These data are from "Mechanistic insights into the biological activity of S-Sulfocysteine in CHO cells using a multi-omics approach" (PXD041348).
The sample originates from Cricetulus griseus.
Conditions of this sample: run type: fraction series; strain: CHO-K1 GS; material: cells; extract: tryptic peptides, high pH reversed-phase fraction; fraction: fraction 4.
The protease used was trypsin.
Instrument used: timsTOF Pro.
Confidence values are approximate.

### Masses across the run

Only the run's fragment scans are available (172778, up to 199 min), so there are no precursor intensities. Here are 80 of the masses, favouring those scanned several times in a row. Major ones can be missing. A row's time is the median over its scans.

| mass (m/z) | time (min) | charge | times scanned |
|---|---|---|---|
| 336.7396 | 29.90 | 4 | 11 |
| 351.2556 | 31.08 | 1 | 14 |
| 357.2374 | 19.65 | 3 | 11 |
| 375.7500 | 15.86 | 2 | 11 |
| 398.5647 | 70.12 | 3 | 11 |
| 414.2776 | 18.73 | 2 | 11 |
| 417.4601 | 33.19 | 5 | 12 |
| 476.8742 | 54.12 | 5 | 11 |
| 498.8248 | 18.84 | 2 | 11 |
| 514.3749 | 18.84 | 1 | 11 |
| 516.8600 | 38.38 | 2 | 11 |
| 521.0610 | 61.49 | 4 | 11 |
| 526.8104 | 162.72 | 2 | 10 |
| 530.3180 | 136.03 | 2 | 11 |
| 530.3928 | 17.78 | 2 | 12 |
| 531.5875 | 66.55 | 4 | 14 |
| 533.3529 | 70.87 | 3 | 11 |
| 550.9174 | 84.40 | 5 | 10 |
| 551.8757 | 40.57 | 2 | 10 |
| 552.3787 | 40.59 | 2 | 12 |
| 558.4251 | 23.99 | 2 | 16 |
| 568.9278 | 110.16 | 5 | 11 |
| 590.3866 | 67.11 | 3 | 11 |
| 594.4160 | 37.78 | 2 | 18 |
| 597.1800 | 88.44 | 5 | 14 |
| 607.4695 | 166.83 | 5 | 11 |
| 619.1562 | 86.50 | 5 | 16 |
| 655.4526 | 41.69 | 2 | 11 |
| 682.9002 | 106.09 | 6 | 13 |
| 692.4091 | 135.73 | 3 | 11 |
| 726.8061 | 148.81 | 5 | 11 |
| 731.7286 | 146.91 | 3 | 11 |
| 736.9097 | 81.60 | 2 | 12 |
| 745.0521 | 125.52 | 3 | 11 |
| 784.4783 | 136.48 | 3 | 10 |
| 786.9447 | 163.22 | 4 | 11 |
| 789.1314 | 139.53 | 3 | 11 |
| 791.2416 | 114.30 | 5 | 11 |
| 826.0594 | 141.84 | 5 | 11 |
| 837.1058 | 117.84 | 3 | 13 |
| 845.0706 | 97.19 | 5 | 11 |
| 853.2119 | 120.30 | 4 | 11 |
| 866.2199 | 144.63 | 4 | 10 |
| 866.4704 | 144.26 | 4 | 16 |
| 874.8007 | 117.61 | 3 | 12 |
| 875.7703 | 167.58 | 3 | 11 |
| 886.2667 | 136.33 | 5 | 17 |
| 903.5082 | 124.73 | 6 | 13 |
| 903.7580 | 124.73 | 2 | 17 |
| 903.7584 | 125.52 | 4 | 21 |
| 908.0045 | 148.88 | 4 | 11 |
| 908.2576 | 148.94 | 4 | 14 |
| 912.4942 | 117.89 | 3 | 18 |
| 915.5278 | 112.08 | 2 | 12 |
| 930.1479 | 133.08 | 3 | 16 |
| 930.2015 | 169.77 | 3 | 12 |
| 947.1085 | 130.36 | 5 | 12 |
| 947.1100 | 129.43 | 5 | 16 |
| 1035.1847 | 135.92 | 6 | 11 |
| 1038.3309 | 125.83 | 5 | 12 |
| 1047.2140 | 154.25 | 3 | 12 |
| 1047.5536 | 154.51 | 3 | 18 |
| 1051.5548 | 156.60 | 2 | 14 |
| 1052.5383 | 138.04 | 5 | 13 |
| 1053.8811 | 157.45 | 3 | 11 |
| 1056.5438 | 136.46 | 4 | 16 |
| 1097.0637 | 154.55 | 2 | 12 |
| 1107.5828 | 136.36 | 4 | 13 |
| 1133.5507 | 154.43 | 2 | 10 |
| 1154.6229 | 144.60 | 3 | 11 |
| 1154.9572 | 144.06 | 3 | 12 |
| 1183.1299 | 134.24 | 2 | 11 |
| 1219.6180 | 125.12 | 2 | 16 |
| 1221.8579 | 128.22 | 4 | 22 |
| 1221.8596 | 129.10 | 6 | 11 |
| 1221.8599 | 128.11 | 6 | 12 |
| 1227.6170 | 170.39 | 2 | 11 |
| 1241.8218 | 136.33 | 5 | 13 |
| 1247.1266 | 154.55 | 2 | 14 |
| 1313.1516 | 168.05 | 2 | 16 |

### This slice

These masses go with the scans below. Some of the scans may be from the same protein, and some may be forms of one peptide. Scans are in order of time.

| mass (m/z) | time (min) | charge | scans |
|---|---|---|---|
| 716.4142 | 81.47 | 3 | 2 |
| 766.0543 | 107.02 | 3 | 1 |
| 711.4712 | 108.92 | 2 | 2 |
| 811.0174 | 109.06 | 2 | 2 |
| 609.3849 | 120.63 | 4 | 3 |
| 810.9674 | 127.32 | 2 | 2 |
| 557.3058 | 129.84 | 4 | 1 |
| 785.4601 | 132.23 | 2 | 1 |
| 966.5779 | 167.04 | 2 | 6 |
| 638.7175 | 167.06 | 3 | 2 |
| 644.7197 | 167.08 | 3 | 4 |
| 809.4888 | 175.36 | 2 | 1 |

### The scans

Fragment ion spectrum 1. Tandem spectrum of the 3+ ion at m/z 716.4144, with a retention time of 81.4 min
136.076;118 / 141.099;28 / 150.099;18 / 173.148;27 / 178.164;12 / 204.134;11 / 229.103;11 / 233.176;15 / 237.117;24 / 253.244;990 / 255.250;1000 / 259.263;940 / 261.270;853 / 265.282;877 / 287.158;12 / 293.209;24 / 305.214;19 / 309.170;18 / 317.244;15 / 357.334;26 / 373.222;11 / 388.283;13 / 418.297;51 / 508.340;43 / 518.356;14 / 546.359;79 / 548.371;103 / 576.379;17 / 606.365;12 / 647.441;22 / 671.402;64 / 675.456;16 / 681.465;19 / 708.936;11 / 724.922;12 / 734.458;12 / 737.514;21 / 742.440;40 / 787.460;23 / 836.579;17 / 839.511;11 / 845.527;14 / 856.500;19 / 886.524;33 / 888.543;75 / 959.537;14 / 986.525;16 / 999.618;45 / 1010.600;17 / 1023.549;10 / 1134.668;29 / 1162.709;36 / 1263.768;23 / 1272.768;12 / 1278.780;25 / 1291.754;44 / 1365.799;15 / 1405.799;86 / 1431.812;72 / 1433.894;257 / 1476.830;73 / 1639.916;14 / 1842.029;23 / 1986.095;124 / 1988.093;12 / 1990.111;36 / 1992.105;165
Peptide matches:
1) [+304.2071]-K[+304.2071]VYYENAYGK[+304.2071]: 90%
From: Thioredoxin reductase 1, cytoplasmic (A0A8C2M8P0)
Assignments:
- immonium Y, 136.076
- b6, 1405.799
- b7, 1476.830
- y3, 671.402
- b5, 1291.754
- y2, 508.340
- y4, 742.440
- b4, 1162.709
- b1, 737.514
- whole tag, 305.214
- b2, 836.579

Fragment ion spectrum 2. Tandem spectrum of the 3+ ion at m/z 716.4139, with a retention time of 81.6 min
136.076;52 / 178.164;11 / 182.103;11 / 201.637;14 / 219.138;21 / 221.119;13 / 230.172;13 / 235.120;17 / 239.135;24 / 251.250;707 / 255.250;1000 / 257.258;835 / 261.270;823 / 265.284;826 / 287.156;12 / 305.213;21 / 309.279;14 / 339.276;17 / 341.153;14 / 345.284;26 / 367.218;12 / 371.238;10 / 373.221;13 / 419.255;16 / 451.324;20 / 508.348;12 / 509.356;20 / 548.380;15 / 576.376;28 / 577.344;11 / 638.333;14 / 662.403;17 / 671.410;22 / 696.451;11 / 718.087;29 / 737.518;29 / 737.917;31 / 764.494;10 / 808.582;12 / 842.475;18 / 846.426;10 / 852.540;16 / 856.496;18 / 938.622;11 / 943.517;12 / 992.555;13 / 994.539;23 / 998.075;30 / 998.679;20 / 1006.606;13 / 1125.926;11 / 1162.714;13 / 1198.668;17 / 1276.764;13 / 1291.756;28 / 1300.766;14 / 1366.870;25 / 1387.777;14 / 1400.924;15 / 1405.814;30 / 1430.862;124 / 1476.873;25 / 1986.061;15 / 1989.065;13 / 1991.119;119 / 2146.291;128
The same precursor as scan 1 and at about the same time. Recurring here: scan 1's b1, b4, b5, b6, y2 and y3.
Peptide matches:
1) [+304.2071]-K[+304.2071]VYYENAYGK[+304.2071]: 90%
From: Thioredoxin reductase 1, cytoplasmic (A0A8C2M8P0)
Assignments:
- immonium Y, 136.076
- b6, 1405.814
- b1, 737.518
- b5, 1291.756
- b7, 1476.873
- y3, 671.410
- y1, 451.324
- y5, 856.496
- b6-H2O, 1387.777
- b4, 1162.714
- y2, 508.348
- a2, 808.582

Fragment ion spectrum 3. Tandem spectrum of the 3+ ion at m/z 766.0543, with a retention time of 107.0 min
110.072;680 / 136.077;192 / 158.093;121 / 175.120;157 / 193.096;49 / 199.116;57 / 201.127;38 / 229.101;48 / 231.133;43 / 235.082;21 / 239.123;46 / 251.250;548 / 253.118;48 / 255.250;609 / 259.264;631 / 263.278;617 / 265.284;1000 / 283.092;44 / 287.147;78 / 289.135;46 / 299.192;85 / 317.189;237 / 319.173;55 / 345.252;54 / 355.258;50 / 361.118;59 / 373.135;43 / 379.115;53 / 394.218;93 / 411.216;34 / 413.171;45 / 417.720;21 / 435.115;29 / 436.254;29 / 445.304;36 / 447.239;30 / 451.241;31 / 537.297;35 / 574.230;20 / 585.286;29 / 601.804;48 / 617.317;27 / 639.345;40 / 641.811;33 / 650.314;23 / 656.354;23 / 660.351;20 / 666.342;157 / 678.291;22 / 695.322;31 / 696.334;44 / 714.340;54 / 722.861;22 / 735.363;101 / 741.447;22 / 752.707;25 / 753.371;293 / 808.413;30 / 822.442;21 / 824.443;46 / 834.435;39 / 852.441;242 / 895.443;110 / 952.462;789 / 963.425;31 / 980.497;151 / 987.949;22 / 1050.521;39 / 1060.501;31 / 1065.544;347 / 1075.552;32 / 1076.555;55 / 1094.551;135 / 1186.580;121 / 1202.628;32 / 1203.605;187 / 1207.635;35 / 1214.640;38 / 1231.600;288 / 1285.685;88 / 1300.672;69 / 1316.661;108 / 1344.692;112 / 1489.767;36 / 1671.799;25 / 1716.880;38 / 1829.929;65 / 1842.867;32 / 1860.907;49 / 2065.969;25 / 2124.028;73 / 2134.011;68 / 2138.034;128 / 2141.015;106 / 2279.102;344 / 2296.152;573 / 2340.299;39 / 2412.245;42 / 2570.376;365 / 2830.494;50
Peptide matches:
1) [+304.2071]-MTESVQNHIGSLNWGYR: 99%
From: Thioredoxin reductase 1, cytoplasmic (A0A8C2M8P0)
Assignments:
- y8, 952.462
- immonium H, 110.072
- prec, 2296.152
- y9, 1065.544
- b4, 753.371
- b8, 1231.600
- b5, 852.441
- immonium Y, 136.077
- a8, 1203.605
- b3, 666.342
- y1, 175.120
- b6, 980.497
- b7, 1094.551
- y1-NH3, 158.093
- b9, 1344.692
- y7, 895.443
- y11, 1316.661
- b4-H2O, 735.363
- b7-H2O, 1076.555
- y12-NH3++, 714.340
- y16, 1860.907
- y10++, 601.804
- b5-H2O, 834.435
- b2, 537.297
- y10, 1202.628
- y16-H2O, 1842.867
- y5, 695.322
- y6, 808.413
- b1, 436.254
- y11-NH3++, 650.314
- y12++, 722.861
- y5-NH3, 678.291

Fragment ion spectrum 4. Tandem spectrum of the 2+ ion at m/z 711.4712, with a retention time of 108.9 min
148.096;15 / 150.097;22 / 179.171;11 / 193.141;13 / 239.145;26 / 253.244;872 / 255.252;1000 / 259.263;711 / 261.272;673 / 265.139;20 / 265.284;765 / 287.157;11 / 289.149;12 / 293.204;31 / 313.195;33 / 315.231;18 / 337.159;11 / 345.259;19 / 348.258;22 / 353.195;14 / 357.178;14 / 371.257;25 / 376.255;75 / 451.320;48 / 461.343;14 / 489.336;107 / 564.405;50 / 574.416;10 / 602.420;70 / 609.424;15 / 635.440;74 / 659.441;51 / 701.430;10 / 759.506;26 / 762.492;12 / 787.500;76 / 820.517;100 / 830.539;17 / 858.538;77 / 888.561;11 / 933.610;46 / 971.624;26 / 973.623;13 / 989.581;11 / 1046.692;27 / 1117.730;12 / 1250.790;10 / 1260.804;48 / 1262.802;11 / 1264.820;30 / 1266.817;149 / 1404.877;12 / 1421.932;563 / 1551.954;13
Peptide matches:
1) [+304.2071]-ALLGQALK[+304.2071]: 90%
From: Thioredoxin reductase 1, cytoplasmic (A0A8C2M8P0)
Assignments:
- prec, 1421.932
- b2, 489.336
- y5, 820.517
- b6, 858.538
- b5, 787.500
- b1, 376.255
- y3, 635.440
- b3, 602.420
- b4, 659.441
- y2, 564.405
- y1, 451.320
- y6, 933.610
- y7, 1046.692
- a5, 759.506
- b7, 971.624
- a1, 348.258
- a6, 830.539
- a2, 461.343

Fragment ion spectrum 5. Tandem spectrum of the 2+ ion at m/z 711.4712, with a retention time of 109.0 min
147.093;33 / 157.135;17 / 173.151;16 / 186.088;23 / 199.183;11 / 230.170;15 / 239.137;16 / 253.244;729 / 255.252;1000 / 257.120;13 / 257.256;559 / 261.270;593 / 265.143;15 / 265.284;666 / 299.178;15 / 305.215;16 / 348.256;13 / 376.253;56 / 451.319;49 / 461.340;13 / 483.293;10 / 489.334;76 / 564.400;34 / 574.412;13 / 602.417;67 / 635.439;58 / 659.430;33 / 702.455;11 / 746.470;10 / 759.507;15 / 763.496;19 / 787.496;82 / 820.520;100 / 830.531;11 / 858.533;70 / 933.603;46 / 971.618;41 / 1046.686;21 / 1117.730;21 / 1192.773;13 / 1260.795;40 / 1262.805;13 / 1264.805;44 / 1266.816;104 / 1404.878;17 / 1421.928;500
Same precursor as scan 4 and at about the same time. Shared peaks include that scan's b6, b7, y1, y2, y3, y5, y6 and y7.
Peptide matches:
1) [+304.2071]-ALLGQALK[+304.2071]: 90%
From: Thioredoxin reductase 1, cytoplasmic (A0A8C2M8P0)
Assignments:
- prec, 1421.928
- y5, 820.520
- b5, 787.496
- b2, 489.334
- b6, 858.533
- b3, 602.417
- y3, 635.439
- b1, 376.253
- y1, 451.319
- y6, 933.603
- b7, 971.618
- y2, 564.400
- y7, 1046.686
- y4, 763.496
- whole tag, 305.215
- a5, 759.507
- a1, 348.256
- a2, 461.340
- y4-NH3, 746.470

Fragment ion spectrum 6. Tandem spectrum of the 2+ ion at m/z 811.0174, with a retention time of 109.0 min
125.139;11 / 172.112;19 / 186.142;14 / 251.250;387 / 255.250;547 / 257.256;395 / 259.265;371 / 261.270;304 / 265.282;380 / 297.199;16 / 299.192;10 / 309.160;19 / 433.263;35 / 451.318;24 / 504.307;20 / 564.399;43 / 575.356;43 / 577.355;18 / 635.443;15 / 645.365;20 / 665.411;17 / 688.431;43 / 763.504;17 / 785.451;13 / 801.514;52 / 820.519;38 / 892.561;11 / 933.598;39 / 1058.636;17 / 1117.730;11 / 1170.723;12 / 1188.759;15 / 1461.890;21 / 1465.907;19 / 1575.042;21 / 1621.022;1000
Compared with scan 4, the neutral mass is about 199.09 Da heavier. Recurring here: scan 4's y1, y2, y3, y5 and y6. Moved by the same mass: scan 4's b1 to 575.356 (b3 here), b2 to 688.431 (b4 here), b3 to 801.514 (b5 here), b7 to 1170.723 (b9 here).
Peptide matches:
1) [+304.2071]-QAALLGQALK[+304.2071]: 90%
From: Thioredoxin reductase 1, cytoplasmic (A0A8C2M8P0)
Assignments:
- prec, 1621.022
- b5, 801.514
- y2, 564.399
- b4, 688.431
- b3, 575.356
- y6, 933.598
- y5, 820.519
- y1, 451.318
- b2, 504.307
- y4, 763.504
- y9, 1188.759
- y3, 635.443
- b9, 1170.723
- y8, 1117.730

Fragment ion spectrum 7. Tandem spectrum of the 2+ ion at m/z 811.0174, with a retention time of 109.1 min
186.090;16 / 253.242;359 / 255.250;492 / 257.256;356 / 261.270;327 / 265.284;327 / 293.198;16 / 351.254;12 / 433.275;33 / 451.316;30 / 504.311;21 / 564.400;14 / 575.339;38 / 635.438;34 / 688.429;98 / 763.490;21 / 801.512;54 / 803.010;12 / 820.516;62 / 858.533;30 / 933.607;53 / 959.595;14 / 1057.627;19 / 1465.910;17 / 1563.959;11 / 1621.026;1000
The same precursor as scan 6 and at about the same time. Shared peaks include that scan's b4, b5, y1, y2, y3, y4, y5 and y6.
Peptide matches:
1) [+304.2071]-QAALLGQALK[+304.2071]: 90%
From: Thioredoxin reductase 1, cytoplasmic (A0A8C2M8P0)
Assignments:
- prec, 1621.026
- b4, 688.429
- y5, 820.516
- b5, 801.512
- y6, 933.607
- b3, 575.339
- y3, 635.438
- b1, 433.275
- b6, 858.533
- y1, 451.316
- y4, 763.490
- b2, 504.311
- b8, 1057.627
- y2, 564.400

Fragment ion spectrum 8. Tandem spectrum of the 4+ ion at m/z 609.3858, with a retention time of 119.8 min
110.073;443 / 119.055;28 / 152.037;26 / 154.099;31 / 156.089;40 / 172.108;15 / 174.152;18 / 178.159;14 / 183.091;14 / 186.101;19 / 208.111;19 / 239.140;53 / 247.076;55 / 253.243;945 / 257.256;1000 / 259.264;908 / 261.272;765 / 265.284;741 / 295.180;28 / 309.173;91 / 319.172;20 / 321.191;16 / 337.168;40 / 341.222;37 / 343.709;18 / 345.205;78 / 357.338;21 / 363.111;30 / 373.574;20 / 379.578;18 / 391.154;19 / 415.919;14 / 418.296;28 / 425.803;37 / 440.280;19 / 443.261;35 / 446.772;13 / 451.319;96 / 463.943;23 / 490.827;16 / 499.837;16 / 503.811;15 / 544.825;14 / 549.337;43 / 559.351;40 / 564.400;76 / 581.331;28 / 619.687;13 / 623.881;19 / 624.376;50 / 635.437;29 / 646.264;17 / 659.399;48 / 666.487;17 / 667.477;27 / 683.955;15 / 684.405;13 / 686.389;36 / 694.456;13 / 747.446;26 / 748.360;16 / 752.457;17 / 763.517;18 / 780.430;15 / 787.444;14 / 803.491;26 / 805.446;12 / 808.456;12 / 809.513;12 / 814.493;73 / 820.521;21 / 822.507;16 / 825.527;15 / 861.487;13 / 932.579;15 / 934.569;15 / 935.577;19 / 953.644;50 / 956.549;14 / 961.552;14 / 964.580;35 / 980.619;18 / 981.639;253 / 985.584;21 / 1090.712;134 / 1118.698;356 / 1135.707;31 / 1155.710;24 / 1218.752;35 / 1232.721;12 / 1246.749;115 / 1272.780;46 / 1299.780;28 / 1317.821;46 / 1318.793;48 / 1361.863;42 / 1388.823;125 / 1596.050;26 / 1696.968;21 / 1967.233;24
Compared with scan 6, this peptide measures about 813.49 Da heavier. Shared peaks include that scan's y1, y2, y3 and y5. Moved by the same mass: scan 6's b3 to 1388.823 (b7 here).
Peptide matches:
1) [+304.2071]-K[+304.2071]LMHQAALLGQALK[+304.2071]: 98%
From: Thioredoxin reductase 1, cytoplasmic (A0A8C2M8P0)
Assignments:
- immonium H, 110.073
- b4, 1118.698
- b3, 981.639
- b7, 1388.823
- b5, 1246.749
- y1, 451.319
- y2, 564.400
- a3, 953.644
- b12+++, 624.376
- b6++, 659.399
- b2++, 425.803
- y3, 635.437
- b6-H2O, 1299.780
- y5-NH3, 803.491
- y5, 820.521
- b4+++, 373.574
- b5++, 623.881

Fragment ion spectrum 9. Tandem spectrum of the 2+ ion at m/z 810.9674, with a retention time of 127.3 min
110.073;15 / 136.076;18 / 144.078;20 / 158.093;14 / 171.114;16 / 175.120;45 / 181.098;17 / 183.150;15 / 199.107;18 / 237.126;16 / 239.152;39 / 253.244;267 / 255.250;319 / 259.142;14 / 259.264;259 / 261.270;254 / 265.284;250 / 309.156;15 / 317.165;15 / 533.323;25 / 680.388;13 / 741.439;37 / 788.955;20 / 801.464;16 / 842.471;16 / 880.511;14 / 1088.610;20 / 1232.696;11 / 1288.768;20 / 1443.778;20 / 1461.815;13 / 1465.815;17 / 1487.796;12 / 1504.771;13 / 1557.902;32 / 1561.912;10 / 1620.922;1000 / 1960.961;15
Peptide matches:
1) [+304.2071]-LDFVTPTPLGTR: 90%
From: Thioredoxin reductase 1, cytoplasmic (A0A8C2M8P0)
Assignments:
- prec, 1620.922
- y1, 175.120
- y7, 741.439
- b2, 533.323
- y10, 1088.610
- b9, 1288.768
- y8, 842.471
- y2-NH3, 259.142
- b5, 880.511
- y1-NH3, 158.093
- b3, 680.388

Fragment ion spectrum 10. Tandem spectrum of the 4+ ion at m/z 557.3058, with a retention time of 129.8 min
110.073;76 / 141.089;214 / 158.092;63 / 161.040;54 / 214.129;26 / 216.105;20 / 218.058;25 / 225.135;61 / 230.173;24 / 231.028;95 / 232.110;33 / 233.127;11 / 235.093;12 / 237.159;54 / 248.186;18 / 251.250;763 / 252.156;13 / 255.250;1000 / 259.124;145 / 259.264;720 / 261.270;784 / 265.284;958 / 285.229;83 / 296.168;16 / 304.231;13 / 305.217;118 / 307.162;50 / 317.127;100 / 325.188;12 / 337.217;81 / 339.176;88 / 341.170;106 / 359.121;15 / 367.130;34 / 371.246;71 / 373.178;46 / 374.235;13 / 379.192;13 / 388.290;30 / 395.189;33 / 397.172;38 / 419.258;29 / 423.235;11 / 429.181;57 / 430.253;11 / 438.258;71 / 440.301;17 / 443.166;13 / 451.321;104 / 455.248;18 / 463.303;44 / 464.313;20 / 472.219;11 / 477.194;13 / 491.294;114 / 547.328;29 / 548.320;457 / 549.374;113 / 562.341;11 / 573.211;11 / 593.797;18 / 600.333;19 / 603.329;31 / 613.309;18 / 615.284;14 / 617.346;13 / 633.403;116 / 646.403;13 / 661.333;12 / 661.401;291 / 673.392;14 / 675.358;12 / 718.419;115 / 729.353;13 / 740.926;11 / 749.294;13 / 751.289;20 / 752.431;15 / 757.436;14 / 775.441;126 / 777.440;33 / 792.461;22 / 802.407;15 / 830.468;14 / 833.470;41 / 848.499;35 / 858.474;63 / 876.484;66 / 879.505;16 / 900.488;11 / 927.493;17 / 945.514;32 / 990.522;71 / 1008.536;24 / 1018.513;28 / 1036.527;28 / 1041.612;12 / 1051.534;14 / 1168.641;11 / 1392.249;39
Peptide matches:
1) [+304.2071]-WGLGGTC[+57.0215]VNVGC[+57.0215]IPK[+304.2071]: 99%
From: Thioredoxin reductase 1, cytoplasmic (A0A8C2M8P0)
Assignments:
- b2, 548.320
- b3, 661.401
- b5, 775.441
- whole tag, 305.217
- a3, 633.403
- b4, 718.419
- b1, 491.294
- y1, 451.321
- b6, 876.484
- b6-H2O, 858.474
- a1, 463.303
- a6, 848.499
- b7-H2O, 1018.513
- b7, 1036.527
- b5-H2O, 757.436

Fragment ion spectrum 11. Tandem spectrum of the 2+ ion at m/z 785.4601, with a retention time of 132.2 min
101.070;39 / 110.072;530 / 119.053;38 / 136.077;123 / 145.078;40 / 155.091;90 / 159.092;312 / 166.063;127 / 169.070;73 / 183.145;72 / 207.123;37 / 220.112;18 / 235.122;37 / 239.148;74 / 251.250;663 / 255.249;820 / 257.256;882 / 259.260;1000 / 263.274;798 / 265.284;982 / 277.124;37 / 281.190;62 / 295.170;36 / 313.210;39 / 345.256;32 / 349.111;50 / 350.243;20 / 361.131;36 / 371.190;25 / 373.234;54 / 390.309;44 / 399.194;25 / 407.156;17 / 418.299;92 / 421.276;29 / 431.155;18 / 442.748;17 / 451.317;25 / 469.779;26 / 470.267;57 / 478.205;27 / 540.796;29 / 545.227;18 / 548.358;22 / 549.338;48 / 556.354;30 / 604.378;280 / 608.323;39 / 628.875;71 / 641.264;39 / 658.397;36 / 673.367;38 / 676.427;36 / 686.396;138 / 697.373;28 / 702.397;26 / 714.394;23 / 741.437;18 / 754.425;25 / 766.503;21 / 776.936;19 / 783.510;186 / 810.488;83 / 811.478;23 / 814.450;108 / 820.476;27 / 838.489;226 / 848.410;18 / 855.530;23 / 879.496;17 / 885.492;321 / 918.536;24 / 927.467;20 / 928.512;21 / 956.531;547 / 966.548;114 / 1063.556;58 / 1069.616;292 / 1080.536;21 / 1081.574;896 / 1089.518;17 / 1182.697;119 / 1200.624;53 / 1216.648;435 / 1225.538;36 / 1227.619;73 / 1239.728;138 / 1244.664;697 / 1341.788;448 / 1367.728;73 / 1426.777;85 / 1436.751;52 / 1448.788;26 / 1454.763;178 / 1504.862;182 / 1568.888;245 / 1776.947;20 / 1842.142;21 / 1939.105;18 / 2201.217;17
Peptide matches:
1) [+304.2071]-LMHQAALLGQAL: 99%
From: Thioredoxin reductase 1, cytoplasmic (A0A8C2M8P0)
Assignments:
- b6, 956.531
- immonium H, 110.072
- b5, 885.492
- b7, 1069.616
- b3, 686.396
- b9, 1239.728
- b8, 1182.697
- b4, 814.450
- b1, 418.299
- b2, 549.338
- immonium Q, 101.070
- a3, 658.397
- y4-NH3, 371.190
- prec-NH3++, 776.936

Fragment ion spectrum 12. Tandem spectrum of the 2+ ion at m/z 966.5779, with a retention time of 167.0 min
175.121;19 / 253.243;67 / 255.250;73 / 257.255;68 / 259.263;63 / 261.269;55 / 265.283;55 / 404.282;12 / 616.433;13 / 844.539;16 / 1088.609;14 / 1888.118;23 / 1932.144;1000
Relative to scan 9, the neutral mass is about 311.22 Da heavier. The peaks in common include that scan's y1 and y10. Shifted by that mass: that scan's b2 to 844.539 (b5 here).
Peptide matches:
1) [+304.2071]-VLVLDFVTPTPLGTR: 90%
From: Thioredoxin reductase 1, cytoplasmic (A0A8C2M8P0)
Assignments:
- prec, 1932.144
- y1, 175.121
- b5, 844.539
- y10, 1088.609
- b3, 616.433
- b1, 404.282

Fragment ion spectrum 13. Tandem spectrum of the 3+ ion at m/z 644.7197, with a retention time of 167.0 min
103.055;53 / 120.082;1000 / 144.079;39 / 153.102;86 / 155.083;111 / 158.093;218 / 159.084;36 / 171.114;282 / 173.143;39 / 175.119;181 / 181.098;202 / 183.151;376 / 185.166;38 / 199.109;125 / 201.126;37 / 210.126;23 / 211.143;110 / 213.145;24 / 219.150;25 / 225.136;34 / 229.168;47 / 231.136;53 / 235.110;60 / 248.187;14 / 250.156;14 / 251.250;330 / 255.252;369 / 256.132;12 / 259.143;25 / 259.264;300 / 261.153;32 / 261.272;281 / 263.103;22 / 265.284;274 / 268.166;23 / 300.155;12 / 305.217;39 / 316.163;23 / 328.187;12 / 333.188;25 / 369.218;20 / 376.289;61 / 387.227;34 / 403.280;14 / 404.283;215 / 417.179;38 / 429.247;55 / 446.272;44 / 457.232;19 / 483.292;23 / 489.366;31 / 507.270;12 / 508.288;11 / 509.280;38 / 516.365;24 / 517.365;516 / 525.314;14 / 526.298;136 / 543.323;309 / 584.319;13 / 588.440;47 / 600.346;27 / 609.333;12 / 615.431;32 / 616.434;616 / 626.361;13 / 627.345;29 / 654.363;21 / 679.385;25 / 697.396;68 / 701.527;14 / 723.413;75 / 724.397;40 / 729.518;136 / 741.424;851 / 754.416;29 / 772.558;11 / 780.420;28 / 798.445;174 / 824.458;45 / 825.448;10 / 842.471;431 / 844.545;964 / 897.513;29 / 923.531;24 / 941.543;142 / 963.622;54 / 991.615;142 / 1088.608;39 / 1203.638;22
The same neutral mass as scan 12, at another charge and at about the same time. Shared peaks include that scan's b1, b3, b5, y1 and y10.
Peptide matches:
1) [+304.2071]-VLVLDFVTPTPLGTR: 99%
From: Thioredoxin reductase 1, cytoplasmic (A0A8C2M8P0)
Assignments:
- immonium F, 120.082
- b5, 844.545
- y7, 741.424
- b3, 616.434
- b2, 517.365
- y8, 842.471
- y5, 543.323
- internal-LG, 171.114
- y1-NH3, 158.093
- b1, 404.283
- internal-TP-H2O, 181.098
- y1, 175.119
- b6, 991.615
- y9, 941.543
- y5-NH3, 526.298
- b4, 729.518
- internal-TP, 199.109
- internal-PL, 211.143
- y7-H2O, 723.413
- a1, 376.289
- y4-NH3, 429.247
- a6, 963.622
- a3, 588.440
- y8-H2O, 824.458
- y4, 446.272
- y7-NH3, 724.397
- y10, 1088.608
- a2, 489.366
- y6-NH3, 627.345
- y3, 333.188
- y2-NH3, 259.143
- y9-H2O, 923.531
- y3-NH3, 316.163
- internal-PLG, 268.166
- internal-DF, 263.103
- y11, 1203.638
- a4, 701.527
- y5-H2O, 525.314
- y6-H2O, 626.361
- internal-VLD, 328.187
- internal-TPT, 300.155
- y8-NH3, 825.448

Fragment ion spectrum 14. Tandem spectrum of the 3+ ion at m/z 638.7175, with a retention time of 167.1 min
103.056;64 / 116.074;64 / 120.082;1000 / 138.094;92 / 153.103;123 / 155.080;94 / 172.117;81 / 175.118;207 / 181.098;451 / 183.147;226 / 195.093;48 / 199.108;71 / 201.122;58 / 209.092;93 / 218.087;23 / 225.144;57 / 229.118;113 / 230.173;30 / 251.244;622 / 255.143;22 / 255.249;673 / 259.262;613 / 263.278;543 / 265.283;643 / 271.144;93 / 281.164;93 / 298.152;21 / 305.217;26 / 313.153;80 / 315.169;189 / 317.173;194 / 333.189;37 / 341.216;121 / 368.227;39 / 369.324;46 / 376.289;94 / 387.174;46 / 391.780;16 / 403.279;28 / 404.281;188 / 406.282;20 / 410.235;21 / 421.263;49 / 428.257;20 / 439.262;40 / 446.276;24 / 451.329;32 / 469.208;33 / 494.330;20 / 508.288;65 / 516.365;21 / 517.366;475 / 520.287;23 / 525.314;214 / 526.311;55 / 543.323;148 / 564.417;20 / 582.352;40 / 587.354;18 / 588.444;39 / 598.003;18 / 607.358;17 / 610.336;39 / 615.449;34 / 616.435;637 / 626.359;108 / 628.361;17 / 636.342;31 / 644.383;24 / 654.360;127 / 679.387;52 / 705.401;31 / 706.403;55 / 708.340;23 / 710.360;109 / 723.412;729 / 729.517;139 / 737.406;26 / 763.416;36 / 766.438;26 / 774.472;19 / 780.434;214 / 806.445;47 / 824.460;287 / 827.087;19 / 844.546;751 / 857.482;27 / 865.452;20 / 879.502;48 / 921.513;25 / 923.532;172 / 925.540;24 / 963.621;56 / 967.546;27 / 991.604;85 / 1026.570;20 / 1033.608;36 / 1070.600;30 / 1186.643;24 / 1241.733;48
Compared with scan 13, this peptide measures about 18.01 Da lighter. The peaks in common include scan 13's b1, b2, b3, b4, b5, b6 and y1. Moved by the same mass: scan 13's y4 to 428.257, y5 to 525.314, y7 to 723.412, y8 to 824.460, y9 to 923.532.
Peptide matches:
1) [+304.2071]-VLVLDFVTPTPLGT[-18.0106]R: 65%
2) [+304.2071]-VLVLDFVTPT[-18.0106]PLGTR: 20%
From: Thioredoxin reductase 1, cytoplasmic (A0A8C2M8P0)
Assignments (top candidate):
- immonium F, 120.082
- b5, 844.546
- y7, 723.412
- b3, 616.435
- b2, 517.366
- internal-TP-H2O, 181.098
- y8, 824.460
- y5, 525.314
- y1, 175.118
- b1, 404.281
- y9, 923.532
- b4, 729.517
- internal-LD, 229.118
- y6, 626.359
- a1, 376.289
- b6, 991.604
- internal-TP, 199.108
- y5-NH3, 508.288
- internal-VT, 201.122
- a6, 963.621
- y8-H2O, 806.445
- a3, 588.444
- y7-H2O, 705.401
- y10, 1070.600
- y3-NH3, 298.152
- y4, 428.257

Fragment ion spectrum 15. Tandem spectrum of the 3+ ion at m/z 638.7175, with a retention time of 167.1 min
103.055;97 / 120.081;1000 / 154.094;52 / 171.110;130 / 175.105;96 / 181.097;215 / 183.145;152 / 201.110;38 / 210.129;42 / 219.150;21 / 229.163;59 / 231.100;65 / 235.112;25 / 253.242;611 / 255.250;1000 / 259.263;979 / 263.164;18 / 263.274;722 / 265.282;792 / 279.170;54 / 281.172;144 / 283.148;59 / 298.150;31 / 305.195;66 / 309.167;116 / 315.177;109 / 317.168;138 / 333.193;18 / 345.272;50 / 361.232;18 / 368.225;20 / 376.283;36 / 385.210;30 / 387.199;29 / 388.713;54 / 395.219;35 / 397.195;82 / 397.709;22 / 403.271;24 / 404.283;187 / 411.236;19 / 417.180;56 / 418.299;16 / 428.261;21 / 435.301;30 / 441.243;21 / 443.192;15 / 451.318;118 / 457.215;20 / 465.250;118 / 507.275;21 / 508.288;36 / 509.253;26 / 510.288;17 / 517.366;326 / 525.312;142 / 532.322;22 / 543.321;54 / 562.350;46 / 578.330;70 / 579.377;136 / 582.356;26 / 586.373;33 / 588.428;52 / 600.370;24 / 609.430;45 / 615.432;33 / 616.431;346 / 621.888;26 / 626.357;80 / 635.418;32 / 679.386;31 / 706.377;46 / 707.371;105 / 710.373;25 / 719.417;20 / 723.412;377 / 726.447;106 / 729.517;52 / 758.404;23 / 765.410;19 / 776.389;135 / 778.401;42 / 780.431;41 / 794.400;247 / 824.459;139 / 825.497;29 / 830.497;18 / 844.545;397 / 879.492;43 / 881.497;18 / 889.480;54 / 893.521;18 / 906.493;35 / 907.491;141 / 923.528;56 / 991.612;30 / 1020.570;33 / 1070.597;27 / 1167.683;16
Peptide matches: not identified

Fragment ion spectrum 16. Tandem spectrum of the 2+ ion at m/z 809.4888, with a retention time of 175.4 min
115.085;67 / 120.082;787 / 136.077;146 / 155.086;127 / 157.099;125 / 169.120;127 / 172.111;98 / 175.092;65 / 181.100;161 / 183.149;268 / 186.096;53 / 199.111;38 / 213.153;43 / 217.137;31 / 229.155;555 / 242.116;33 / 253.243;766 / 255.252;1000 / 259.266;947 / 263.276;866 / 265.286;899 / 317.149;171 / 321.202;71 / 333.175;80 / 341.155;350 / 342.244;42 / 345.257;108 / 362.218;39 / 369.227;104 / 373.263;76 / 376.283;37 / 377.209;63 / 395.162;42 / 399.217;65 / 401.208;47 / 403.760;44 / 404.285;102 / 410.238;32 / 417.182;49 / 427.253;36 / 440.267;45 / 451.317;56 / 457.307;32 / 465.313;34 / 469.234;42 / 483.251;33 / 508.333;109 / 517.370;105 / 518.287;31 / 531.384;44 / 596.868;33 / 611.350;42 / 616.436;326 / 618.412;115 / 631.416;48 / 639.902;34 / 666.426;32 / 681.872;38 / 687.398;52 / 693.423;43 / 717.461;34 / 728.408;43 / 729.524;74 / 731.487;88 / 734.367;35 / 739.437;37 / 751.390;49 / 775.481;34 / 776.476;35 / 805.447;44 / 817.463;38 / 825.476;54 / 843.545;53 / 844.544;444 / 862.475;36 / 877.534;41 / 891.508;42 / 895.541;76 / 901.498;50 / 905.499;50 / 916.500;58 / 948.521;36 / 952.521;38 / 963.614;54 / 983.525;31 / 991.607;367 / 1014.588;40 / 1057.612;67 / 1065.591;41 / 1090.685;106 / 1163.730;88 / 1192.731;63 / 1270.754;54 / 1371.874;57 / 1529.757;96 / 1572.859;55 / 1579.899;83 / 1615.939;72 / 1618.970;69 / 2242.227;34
Compared with scan 13, this peptide measures about 314.17 Da lighter. Shared peaks include that scan's b1, b2, b3, b4, b5 and b6. Moved by the same mass: scan 13's y5 to 229.155 (y2 here), y7 to 427.253 (y4 here).
Peptide matches:
1) [+304.2071]-VLVLDFVTPTPL: 99%
From: Thioredoxin reductase 1, cytoplasmic (A0A8C2M8P0)
Assignments:
- immonium F, 120.082
- y2, 229.155
- b5, 844.544
- b6, 991.607
- b3, 616.436
- b7, 1090.685
- b2, 517.370
- b1, 404.285
- b4, 729.524
- b9-H2O, 1270.754
- a1, 376.283
- y4, 427.253

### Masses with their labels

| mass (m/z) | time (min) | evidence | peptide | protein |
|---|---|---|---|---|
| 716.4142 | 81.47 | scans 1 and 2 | [+304.2071]-K[+304.2071]VYYENAYGK[+304.2071] | Thioredoxin reductase 1, cytoplasmic (A0A8C2M8P0) |
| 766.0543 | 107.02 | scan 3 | [+304.2071]-MTESVQNHIGSLNWGYR | Thioredoxin reductase 1, cytoplasmic (A0A8C2M8P0) |
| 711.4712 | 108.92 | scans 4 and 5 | [+304.2071]-ALLGQALK[+304.2071] | Thioredoxin reductase 1, cytoplasmic (A0A8C2M8P0) |
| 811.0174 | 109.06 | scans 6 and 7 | [+304.2071]-QAALLGQALK[+304.2071] | Thioredoxin reductase 1, cytoplasmic (A0A8C2M8P0) |
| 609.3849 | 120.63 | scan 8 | [+304.2071]-K[+304.2071]LMHQAALLGQALK[+304.2071] | Thioredoxin reductase 1, cytoplasmic (A0A8C2M8P0) |
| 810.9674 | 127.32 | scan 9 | [+304.2071]-LDFVTPTPLGTR | Thioredoxin reductase 1, cytoplasmic (A0A8C2M8P0) |
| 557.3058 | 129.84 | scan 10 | [+304.2071]-WGLGGTC[+57.0215]VNVGC[+57.0215]IPK[+304.2071] | Thioredoxin reductase 1, cytoplasmic (A0A8C2M8P0) |
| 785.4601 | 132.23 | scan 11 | [+304.2071]-LMHQAALLGQAL | Thioredoxin reductase 1, cytoplasmic (A0A8C2M8P0) |
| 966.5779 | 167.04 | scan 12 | [+304.2071]-VLVLDFVTPTPLGTR | Thioredoxin reductase 1, cytoplasmic (A0A8C2M8P0) |
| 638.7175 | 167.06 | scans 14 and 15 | [+304.2071]-VLVLDFVTPTPLGT[-18.0106]R (site uncertain) | Thioredoxin reductase 1, cytoplasmic (A0A8C2M8P0) |
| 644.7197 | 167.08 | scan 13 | [+304.2071]-VLVLDFVTPTPLGTR | Thioredoxin reductase 1, cytoplasmic (A0A8C2M8P0) |
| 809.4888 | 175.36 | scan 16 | [+304.2071]-VLVLDFVTPTPL | Thioredoxin reductase 1, cytoplasmic (A0A8C2M8P0) |

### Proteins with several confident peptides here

- Scans 1, 2, 3, 4, 5, 6, 7, 8, 9, 10, 11, 12, 13, 14 and 16: 10 peptides of Thioredoxin reductase 1, cytoplasmic (A0A8C2M8P0). These scans cover residues 176-219, 239-255 and 262-271 of its 635 residues.